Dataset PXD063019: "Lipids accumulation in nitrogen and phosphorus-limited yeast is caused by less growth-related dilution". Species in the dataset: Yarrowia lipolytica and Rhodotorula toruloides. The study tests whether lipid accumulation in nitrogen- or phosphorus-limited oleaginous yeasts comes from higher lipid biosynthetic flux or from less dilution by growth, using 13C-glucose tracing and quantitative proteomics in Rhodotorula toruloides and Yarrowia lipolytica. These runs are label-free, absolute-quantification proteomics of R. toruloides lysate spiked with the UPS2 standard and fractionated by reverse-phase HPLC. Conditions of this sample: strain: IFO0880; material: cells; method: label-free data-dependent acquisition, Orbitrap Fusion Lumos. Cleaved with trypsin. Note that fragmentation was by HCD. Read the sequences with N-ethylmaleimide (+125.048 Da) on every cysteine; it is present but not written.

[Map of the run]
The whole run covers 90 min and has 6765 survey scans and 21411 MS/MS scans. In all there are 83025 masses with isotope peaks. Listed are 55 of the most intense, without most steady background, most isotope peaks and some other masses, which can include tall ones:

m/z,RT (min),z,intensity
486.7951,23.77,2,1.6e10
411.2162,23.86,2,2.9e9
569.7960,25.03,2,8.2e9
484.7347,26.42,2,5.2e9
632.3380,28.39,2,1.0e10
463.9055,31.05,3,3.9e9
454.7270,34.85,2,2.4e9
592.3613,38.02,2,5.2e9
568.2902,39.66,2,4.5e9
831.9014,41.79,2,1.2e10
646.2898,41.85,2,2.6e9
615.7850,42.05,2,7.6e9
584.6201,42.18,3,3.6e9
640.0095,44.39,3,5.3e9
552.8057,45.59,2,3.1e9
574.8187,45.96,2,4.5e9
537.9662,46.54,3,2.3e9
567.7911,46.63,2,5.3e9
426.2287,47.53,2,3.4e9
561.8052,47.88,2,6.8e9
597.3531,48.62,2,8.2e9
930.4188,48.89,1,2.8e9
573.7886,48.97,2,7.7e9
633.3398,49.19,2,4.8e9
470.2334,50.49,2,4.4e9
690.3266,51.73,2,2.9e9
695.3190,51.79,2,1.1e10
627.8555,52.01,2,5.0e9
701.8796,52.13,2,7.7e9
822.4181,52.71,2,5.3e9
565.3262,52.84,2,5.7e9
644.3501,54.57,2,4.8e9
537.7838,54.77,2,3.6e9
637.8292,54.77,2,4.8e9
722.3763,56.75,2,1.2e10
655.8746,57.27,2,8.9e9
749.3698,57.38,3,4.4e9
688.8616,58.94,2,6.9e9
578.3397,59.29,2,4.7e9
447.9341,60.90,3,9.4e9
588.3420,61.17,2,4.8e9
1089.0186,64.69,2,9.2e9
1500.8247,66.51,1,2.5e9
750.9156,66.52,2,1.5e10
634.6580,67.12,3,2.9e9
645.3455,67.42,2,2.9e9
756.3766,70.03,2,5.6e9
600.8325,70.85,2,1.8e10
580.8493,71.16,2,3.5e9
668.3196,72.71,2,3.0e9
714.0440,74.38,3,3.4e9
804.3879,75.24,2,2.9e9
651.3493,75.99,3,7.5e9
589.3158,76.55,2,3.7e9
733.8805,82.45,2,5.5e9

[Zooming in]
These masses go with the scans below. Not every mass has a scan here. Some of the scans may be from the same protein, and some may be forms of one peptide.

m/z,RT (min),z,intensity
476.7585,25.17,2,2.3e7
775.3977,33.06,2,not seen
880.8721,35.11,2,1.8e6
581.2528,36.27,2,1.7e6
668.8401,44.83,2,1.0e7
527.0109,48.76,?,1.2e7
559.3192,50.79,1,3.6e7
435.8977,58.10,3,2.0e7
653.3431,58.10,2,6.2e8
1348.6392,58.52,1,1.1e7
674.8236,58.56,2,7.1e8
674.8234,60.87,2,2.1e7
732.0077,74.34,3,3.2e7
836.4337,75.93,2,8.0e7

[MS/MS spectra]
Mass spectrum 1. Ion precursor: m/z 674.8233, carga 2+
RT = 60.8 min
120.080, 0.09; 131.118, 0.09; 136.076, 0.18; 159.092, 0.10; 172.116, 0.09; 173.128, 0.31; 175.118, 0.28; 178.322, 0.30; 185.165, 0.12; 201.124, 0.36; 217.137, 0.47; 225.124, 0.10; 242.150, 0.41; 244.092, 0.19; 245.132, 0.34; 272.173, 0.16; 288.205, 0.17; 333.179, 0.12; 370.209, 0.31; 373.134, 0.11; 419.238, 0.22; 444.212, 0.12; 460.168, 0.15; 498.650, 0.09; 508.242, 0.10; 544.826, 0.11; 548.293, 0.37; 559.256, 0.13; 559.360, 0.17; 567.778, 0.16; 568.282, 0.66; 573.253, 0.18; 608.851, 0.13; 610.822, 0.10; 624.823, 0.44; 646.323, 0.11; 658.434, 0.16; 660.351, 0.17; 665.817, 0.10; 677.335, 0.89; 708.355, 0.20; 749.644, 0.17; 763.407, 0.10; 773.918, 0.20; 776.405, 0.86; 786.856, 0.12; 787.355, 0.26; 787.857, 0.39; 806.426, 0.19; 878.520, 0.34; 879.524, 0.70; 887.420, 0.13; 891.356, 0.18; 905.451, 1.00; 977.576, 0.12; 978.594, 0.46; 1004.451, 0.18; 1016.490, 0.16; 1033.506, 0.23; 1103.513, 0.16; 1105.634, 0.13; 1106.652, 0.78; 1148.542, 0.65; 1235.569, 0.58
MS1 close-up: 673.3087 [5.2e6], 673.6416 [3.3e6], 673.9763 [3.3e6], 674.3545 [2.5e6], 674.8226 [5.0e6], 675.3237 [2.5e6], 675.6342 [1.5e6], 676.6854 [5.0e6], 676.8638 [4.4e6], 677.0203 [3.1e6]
Identified fragments: 905.451 = y7; 677.335 = y5; 776.405 = y6; 1148.542 = y9; 1235.569 = y10; 548.293 = y4; 201.124 = b2; 173.128 = a2; 175.118 = y1; 1033.506 = y8; 419.238 = y3; 573.253 = b5; 288.205 = y2; 1016.490 = y8-NH3; 460.168 = internal SDQE; 887.420 = y7-H2O; 444.212 = b4; 665.817 = parent-H2O^2; 508.242 = y8-H2O^2
Peptide call: LSDQEVEEMIR
Confidence in the match: 0.99
Source protein: RHTO0S01e03026g1_1 (FGENESH: predicted gene_10.223, A0A061AJW1)

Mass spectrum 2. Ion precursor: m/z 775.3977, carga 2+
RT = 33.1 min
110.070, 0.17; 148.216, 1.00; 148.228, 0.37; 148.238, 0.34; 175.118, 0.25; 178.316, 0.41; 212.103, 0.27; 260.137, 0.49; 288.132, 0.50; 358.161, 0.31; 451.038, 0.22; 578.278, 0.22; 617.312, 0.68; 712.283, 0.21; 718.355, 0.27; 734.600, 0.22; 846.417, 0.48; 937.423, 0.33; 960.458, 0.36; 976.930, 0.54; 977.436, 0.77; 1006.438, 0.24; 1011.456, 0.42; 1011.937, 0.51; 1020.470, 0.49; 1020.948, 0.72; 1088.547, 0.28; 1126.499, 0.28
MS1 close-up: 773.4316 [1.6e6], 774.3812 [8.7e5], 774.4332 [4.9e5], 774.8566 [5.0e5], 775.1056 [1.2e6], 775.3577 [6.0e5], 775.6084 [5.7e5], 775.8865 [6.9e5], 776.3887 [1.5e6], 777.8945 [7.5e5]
Identified fragments: none
Peptide call: unassigned

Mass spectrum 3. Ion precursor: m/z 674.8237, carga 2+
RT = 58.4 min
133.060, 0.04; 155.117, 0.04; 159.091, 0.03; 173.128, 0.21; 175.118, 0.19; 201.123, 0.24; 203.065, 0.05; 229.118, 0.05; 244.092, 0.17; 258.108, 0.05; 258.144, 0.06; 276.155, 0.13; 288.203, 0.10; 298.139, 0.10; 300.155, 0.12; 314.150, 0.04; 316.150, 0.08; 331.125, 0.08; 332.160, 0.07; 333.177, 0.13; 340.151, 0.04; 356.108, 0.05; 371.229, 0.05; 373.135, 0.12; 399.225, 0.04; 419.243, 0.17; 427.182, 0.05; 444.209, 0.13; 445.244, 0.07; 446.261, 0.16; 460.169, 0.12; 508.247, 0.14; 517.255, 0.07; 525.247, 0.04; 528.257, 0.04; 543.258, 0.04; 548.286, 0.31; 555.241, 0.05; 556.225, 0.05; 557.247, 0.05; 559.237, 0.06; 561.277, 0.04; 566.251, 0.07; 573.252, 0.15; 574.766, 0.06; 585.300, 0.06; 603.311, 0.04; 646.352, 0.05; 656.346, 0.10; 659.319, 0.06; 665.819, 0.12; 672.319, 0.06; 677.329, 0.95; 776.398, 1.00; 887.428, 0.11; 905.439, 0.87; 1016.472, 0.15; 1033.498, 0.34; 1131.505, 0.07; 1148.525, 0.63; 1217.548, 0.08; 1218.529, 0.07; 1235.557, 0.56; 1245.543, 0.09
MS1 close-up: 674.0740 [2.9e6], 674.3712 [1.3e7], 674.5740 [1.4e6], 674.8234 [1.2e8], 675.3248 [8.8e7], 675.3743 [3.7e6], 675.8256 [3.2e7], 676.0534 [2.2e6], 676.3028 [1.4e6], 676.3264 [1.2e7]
The same precursor as scan 1, but 2 min earlier. Shared peaks include scan 1's y3, y4, y5, y6, y7, y8, y9 and y10.
Identified fragments: 776.398 = y6; 677.329 = y5; 905.439 = y7; 1148.525 = y9; 1235.557 = y10; 1033.498 = y8; 548.286 = y4; 201.123 = b2; 173.128 = a2; 175.118 = y1; 419.243 = y3; 244.092 = internal DQ; 573.252 = b5; 1016.472 = y8-NH3; 508.247 = y8-H2O^2; 444.209 = b4; 665.819 = parent-H2O^2; 460.169 = internal SDQE; 373.135 = internal DQE; 887.428 = y7-H2O; 288.203 = y2; 298.139 = b3-H2O; 316.150 = b3; 331.125 = internal SDQ; 1217.548 = y10-H2O; 566.251 = y9-NH3^2; 1218.529 = y10-NH3; 517.255 = y8^2; 1131.505 = y9-NH3; 672.319 = b6; 659.319 = y5-H2O; 574.766 = y9^2; 229.118 = internal EV; 555.241 = b5-H2O; 427.182 = b4-NH3; 556.225 = b5-NH3; 203.065 = internal SD; 258.108 = internal QE
Peptide call: LSDQEVEEMIR
Confidence in the match: 0.99
Source protein: RHTO0S01e03026g1_1 (FGENESH: predicted gene_10.223, A0A061AJW1)

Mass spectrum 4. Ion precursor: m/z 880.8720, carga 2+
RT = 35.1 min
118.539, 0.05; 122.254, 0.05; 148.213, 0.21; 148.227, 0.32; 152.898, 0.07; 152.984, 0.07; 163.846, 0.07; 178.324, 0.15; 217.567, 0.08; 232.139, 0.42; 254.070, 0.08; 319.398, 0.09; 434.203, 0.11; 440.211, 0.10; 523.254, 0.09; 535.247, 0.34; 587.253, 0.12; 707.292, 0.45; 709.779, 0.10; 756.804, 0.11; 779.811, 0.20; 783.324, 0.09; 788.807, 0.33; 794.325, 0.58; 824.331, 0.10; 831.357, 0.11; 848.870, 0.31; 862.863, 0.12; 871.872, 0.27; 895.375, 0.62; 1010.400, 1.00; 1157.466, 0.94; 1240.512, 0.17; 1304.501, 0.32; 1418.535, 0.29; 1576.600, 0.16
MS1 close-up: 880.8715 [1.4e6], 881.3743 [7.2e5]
Identified fragments: 1010.400 = y10; 1157.466 = y11; 895.375 = y9; 794.325 = y8; 707.292 = y7; 232.139 = y2; 535.247 = y5; 788.807 = y15^2; 1304.501 = y12; 848.870 = parent-CH4SO^2; 1418.535 = y13; 871.872 = parent-H2O^2; 779.811 = y15-H2O^2; 1240.512 = y12-CH4SO; 1576.600 = y15; 587.253 = b6-NH3; 434.203 = y4; 824.331 = y16^2; 709.779 = y13^2; 440.211 = b5-NH3
Peptide call: LAGTNM[+15.9949]FDTSGDTSDGR
Confidence in the match: 0.99
Source protein: Endochitinase (FGENESH: predicted gene_2.566, A0A0K3CEB4)

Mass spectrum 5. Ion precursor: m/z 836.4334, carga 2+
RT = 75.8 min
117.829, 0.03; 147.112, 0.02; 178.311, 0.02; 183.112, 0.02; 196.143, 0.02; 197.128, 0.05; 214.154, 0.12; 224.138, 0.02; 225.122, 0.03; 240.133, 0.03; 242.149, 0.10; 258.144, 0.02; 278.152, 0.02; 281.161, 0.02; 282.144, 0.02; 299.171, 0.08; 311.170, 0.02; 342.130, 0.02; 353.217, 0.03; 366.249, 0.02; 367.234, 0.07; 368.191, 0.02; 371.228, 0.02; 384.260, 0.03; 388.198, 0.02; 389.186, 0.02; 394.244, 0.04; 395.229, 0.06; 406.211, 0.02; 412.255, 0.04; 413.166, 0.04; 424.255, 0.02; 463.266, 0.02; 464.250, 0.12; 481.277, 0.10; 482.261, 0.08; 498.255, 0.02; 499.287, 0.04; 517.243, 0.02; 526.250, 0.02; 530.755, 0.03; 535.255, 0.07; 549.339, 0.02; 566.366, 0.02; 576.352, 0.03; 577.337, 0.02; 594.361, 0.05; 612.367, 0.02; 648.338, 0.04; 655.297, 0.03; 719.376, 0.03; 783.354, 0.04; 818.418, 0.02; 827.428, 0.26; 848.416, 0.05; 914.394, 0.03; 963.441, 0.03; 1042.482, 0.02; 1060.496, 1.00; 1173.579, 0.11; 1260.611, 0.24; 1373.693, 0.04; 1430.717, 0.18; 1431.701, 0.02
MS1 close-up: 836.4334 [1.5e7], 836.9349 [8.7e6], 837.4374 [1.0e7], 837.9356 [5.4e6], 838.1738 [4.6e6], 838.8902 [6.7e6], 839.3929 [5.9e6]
Identified fragments: 1060.496 = y9; 827.428 = parent-H2O^2; 1260.611 = y11; 1430.717 = y13; 214.154 = a2; 1173.579 = y10; 481.277 = b5-H2O; 242.149 = b2; 299.171 = b3; 482.261 = b5-NH3; 535.255 = y4; 395.229 = b4-NH3; 848.416 = y7; 594.361 = b6-H2O; 413.166 = internal PDEA; 394.244 = b4-H2O; 412.255 = b4; 499.287 = b5; 648.338 = y5; 1373.693 = y12; 719.376 = y6; 225.122 = b2-NH3; 530.755 = y9^2; 240.133 = internal GLS-H2O; 655.297 = internal PDEAIE; 384.260 = a4; 963.441 = y8; 406.211 = y3; 224.138 = b2-H2O; 282.144 = b3-NH3; 526.250 = internal PDEAI; 517.243 = y4-H2O; 389.186 = y3-NH3; 1042.482 = y9-H2O; 258.144 = internal GLS; 278.152 = y2; 147.112 = y1; 388.198 = y3-H2O; 342.130 = internal PDE; 612.367 = b6; 371.228 = internal LGLS; 281.161 = b3-H2O
Peptide call: QLGLSIPDEAIEQMK
Confidence in the match: 0.99
Source protein: Adenylosuccinate lyase (RHTO0S_03e01728g, A0A061AKE8)

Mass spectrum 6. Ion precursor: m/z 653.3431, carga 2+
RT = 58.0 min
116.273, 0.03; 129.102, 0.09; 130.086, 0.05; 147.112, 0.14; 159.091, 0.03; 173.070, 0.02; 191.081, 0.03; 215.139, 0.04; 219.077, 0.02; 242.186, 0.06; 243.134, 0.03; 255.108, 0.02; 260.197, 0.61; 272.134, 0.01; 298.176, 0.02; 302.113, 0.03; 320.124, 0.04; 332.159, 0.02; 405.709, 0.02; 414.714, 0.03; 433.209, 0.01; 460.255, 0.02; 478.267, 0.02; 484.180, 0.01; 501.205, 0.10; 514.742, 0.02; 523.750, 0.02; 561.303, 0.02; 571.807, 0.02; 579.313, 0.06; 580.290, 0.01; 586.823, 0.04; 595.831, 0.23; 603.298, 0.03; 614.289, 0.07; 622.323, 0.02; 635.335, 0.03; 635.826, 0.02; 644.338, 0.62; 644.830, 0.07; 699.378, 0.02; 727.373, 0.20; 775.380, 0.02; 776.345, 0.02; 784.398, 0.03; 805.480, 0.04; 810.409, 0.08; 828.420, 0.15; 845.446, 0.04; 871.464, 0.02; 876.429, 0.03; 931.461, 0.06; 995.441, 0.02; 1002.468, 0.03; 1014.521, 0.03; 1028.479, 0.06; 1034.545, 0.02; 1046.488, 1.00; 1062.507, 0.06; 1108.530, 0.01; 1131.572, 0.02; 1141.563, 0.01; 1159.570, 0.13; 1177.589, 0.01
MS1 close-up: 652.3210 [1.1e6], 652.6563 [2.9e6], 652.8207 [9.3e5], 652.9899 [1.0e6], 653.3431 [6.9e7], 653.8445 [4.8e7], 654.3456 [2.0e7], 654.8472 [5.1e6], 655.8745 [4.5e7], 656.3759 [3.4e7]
Identified fragments: 1046.488 = b8; 644.338 = parent-H2O^2; 260.197 = y2; 595.831 = y9^2; 727.373 = b6; 828.420 = b7; 147.112 = y1; 1159.570 = b9; 501.205 = b4; 129.102 = y1-H2O; 810.409 = b7-H2O; 644.830 = parent-NH3^2; 614.289 = b5; 1028.479 = b8-H2O; 579.313 = y4; 242.186 = y2-H2O; 130.086 = y1-NH3; 586.823 = y9-H2O^2; 805.480 = y6; 215.139 = internal IT; 320.124 = internal TW[+31.9898]; 302.113 = internal TW[+31.9898]-H2O; 159.091 = imm W; 414.714 = b7^2; 460.255 = y3-H2O; 478.267 = y3; 523.750 = b8^2; 1034.545 = y8; 405.709 = b7-H2O^2; 561.303 = y4-H2O; 699.378 = a6; 332.159 = internal W[+31.9898]L; 1131.572 = a9; 514.742 = b8-H2O^2; 255.108 = b2-NH3; 484.180 = b4-NH3; 433.209 = internal ITW[+31.9898]; 580.290 = b9^2; 1141.563 = b9-H2O; 272.134 = b2
Peptide call: DRNDLITW[+31.9898]LK
Confidence in the match: 0.90
Source protein: Cytochrome c-like domain-containing protein (AAT19DRAFT_8802, A0A061AQ74)

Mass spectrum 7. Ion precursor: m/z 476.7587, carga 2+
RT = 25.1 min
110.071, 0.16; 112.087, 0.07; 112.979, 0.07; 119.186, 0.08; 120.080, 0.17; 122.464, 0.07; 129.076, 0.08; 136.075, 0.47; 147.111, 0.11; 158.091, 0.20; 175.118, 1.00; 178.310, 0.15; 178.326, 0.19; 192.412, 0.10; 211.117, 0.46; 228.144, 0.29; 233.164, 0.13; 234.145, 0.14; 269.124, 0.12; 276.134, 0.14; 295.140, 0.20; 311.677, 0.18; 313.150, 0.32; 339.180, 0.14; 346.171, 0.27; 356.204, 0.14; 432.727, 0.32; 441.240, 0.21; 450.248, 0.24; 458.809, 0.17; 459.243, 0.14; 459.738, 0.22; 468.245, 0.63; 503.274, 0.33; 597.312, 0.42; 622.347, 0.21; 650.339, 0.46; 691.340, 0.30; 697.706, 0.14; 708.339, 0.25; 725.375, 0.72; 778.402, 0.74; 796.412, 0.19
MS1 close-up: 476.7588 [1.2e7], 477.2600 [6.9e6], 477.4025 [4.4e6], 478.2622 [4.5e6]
Identified fragments: 175.118 = y1; 778.402 = b6; 725.375 = y5; 468.245 = parent-NH3^2; 650.339 = b5; 211.117 = b2-NH3; 597.312 = y4; 503.274 = b4; 432.727 = y6-NH3^2; 228.144 = b2; 708.339 = y5-NH3; 450.248 = y3; 441.240 = y6^2; 622.347 = a5; 158.091 = y1-NH3; 120.080 = imm F; 276.134 = internal QF; 339.180 = b3-NH3; 356.204 = b3; 112.087 = imm R-NH3
Peptide call: ARQFFQR
Confidence in the match: 0.99
Source protein: Endochitinase (FGENESH: predicted gene_2.566, A0A0K3CEB4)

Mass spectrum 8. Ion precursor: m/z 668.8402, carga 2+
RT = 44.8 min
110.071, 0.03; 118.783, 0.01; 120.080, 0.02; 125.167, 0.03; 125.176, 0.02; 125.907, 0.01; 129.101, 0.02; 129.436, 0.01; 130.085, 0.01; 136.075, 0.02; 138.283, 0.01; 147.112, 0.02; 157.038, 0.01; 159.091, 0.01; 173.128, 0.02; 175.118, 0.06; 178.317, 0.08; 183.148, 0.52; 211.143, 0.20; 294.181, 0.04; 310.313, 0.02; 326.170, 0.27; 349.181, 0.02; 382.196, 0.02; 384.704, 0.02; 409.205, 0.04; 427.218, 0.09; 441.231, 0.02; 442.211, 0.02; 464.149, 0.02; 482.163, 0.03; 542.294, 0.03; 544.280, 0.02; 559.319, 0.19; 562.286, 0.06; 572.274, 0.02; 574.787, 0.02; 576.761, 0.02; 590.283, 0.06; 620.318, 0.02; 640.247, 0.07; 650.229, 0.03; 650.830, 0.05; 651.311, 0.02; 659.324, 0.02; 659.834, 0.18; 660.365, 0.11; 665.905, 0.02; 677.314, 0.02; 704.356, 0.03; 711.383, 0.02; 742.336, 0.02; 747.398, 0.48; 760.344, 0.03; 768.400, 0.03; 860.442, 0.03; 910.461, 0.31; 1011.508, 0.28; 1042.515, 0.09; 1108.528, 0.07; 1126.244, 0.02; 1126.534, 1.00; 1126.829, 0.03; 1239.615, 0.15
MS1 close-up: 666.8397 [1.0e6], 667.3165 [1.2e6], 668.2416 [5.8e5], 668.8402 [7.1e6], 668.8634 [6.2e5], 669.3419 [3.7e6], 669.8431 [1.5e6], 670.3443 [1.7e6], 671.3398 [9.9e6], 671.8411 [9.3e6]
Identified fragments: 1126.534 = y10; 183.148 = a2; 747.398 = y7; 910.461 = y8; 1011.508 = y9; 326.170 = b3; 211.143 = b2; 559.319 = y5; 659.834 = parent-H2O^2; 1239.615 = y11; 660.365 = y6; 427.218 = b4; 1108.528 = y10-H2O; 562.286 = a5; 175.118 = y1; 590.283 = b5; 409.205 = b4-H2O; 760.344 = b7-H2O; 542.294 = y5-NH3; 349.181 = y3; 677.314 = b6; 572.274 = b5-H2O; 620.318 = y11^2; 136.075 = imm Y
Peptide call: PIDTYSTPLSSR
Confidence in the match: 0.99
Source protein: Adenylosuccinate lyase (RHTO0S_03e01728g, A0A061AKE8)

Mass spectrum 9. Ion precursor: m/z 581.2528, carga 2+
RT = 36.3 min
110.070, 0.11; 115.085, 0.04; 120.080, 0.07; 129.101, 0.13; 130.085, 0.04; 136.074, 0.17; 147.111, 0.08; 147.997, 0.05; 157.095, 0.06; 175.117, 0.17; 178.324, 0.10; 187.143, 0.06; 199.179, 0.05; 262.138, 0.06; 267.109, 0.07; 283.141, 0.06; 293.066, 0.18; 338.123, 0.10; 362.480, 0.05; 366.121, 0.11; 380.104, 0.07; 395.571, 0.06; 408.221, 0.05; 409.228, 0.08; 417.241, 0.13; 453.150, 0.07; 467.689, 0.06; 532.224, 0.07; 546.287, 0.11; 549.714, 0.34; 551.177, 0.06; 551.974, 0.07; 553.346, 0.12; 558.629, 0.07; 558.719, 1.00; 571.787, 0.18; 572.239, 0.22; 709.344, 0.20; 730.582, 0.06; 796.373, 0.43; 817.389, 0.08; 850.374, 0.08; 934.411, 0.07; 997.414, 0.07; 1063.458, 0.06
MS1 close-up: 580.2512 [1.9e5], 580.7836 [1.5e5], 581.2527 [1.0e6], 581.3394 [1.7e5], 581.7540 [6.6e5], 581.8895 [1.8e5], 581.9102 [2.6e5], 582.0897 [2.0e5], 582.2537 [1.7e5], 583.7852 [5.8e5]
Identified fragments: 796.373 = y6; 572.239 = parent-H2O^2; 709.344 = y5; 175.117 = y1; 136.074 = imm Y; 417.241 = y3; 366.121 = b2; 546.287 = y4; 110.070 = imm H; 338.123 = a2; 453.150 = b3
Peptide call: CHSYELER
Confidence in the match: 0.99
Source protein: BZIP domain-containing protein (AAT19DRAFT_14767, A0A2T0A8T0)

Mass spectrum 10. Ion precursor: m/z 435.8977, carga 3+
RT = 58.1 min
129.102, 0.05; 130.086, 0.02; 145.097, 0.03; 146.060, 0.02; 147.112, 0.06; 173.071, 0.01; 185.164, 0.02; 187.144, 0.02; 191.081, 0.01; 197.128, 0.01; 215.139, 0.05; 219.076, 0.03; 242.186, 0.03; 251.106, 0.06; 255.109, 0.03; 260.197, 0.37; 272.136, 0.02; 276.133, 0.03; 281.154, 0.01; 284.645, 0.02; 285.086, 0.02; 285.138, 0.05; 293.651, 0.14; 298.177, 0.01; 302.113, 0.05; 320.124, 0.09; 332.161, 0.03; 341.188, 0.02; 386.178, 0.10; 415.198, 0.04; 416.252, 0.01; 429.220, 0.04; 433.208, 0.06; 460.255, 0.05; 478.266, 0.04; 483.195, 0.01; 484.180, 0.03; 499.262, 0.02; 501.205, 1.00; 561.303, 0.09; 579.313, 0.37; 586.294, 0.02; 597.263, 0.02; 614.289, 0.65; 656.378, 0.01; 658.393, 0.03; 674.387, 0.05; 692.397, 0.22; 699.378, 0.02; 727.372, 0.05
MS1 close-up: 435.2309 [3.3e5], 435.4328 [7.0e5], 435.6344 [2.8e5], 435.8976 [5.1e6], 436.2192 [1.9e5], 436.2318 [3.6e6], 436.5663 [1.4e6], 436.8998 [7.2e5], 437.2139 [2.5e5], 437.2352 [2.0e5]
The same neutral mass as scan 6, in a different charge state and at about the same time. The peaks in common include scan 6's b2, b4, b5, b6, y1, y2, y3 and y4.
Identified fragments: 501.205 = b4; 614.289 = b5; 260.197 = y2; 579.313 = y4; 692.397 = y5; 386.178 = b3; 320.124 = internal TW[+31.9898]; 561.303 = y4-H2O; 251.106 = b4^2; 433.208 = internal ITW[+31.9898]; 147.112 = y1; 727.372 = b6; 302.113 = internal TW[+31.9898]-H2O; 674.387 = y5-H2O; 460.255 = y3-H2O; 129.102 = y1-H2O; 215.139 = internal IT; 415.198 = internal ITW[+31.9898]-H2O; 478.266 = y3; 242.186 = y2-H2O; 484.180 = b4-NH3; 255.109 = b2-NH3; 332.161 = internal W[+31.9898]L; 586.294 = a5; 130.086 = y1-NH3; 597.263 = b5-NH3; 272.136 = b2; 187.144 = internal IT-CO; 499.262 = internal RNDL; 699.378 = a6; 281.154 = y4-H2O^2; 483.195 = b4-H2O; 197.128 = internal IT-H2O
Peptide call: DRNDLITW[+31.9898]LK
Confidence in the match: 0.90
Source protein: Cytochrome c-like domain-containing protein (AAT19DRAFT_8802, A0A061AQ74)

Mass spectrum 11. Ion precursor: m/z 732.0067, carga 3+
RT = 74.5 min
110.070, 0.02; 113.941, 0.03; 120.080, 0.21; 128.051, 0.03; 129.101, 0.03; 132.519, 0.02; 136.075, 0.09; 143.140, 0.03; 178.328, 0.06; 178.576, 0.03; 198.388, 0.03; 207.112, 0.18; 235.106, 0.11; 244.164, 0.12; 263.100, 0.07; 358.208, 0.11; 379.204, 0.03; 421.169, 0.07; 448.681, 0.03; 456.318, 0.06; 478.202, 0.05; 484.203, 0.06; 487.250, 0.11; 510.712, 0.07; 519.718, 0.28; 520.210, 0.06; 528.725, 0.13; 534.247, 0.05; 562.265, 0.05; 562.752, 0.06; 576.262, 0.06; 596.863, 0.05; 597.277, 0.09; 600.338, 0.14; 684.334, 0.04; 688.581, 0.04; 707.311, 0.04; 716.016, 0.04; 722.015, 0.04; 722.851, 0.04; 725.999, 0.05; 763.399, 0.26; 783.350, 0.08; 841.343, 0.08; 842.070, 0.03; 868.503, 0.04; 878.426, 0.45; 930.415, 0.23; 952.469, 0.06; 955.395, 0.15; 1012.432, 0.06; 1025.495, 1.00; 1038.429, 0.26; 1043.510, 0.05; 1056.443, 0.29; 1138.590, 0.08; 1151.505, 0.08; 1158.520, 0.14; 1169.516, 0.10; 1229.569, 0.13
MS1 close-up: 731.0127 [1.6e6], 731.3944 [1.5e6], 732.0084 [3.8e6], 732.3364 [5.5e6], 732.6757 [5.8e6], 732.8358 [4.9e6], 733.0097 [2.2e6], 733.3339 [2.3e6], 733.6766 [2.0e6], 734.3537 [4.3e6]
Identified fragments: 1025.495 = y8; 878.426 = y7; 1056.443 = b9; 519.718 = b9-H2O^2; 1038.429 = b9-H2O; 763.399 = y6; 120.080 = imm F; 955.395 = b8; 600.338 = y5; 528.725 = b9^2; 244.164 = y2; 358.208 = y3; 235.106 = internal FD-CO; 487.250 = y4; 1169.516 = b10; 597.277 = b5; 136.075 = imm Y; 1138.590 = y9; 841.343 = b7; 1151.505 = b10-H2O; 263.100 = internal FD; 576.262 = b10-H2O^2; 520.210 = b9-NH3^2; 725.999 = parent-H2O^3; 478.202 = b8^2; 707.311 = b12-H2O^2; 379.204 = b4; 110.070 = imm H
Peptide call: AAVHW[+31.9898]DENTLFDYLENPK
Confidence in the match: 0.90
Source protein: Cytochrome c-like domain-containing protein (AAT19DRAFT_8802, A0A061AQ74)

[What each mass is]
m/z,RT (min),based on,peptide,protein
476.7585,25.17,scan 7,ARQFFQR,Endochitinase (A0A0K3CEB4)
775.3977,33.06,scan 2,unassigned,-
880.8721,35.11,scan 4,LAGTNM[+15.9949]FDTSGDTSDGR,Endochitinase (A0A0K3CEB4)
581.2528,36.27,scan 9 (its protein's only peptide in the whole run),CHSYELER,BZIP domain-containing protein (A0A2T0A8T0) (rests on one peptide)
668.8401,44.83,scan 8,PIDTYSTPLSSR,Adenylosuccinate lyase (A0A061AKE8)
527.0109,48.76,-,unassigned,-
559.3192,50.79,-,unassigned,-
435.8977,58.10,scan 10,DRNDLITW[+31.9898]LK,Cytochrome c-like domain-containing protein (A0A061AQ74)
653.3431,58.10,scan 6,DRNDLITW[+31.9898]LK,Cytochrome c-like domain-containing protein (A0A061AQ74)
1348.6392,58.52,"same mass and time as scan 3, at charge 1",LSDQEVEEMIR,RHTO0S01e03026g1_1 (A0A061AJW1)
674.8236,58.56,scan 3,LSDQEVEEMIR,RHTO0S01e03026g1_1 (A0A061AJW1)
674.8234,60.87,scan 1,LSDQEVEEMIR,RHTO0S01e03026g1_1 (A0A061AJW1)
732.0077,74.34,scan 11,AAVHW[+31.9898]DENTLFDYLENPK,Cytochrome c-like domain-containing protein (A0A061AQ74)
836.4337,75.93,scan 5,QLGLSIPDEAIEQMK,Adenylosuccinate lyase (A0A061AKE8)

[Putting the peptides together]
- Scans 4 and 7: 2 peptides of Endochitinase (FGENESH: predicted gene_2.566, A0A0K3CEB4). These scans cover residues 357-363 and 365-381 of its 422 residues.
- Scans 5 and 8: 2 peptides of Adenylosuccinate lyase (RHTO0S_03e01728g, A0A061AKE8). These scans cover residues 3-14 and 46-60 of its 482 residues.
- Scans 6, 10 and 11: 2 peptides of Cytochrome c-like domain-containing protein (AAT19DRAFT_8802, A0A061AQ74). These scans cover residues 60-77 and 95-104 of its 108 residues.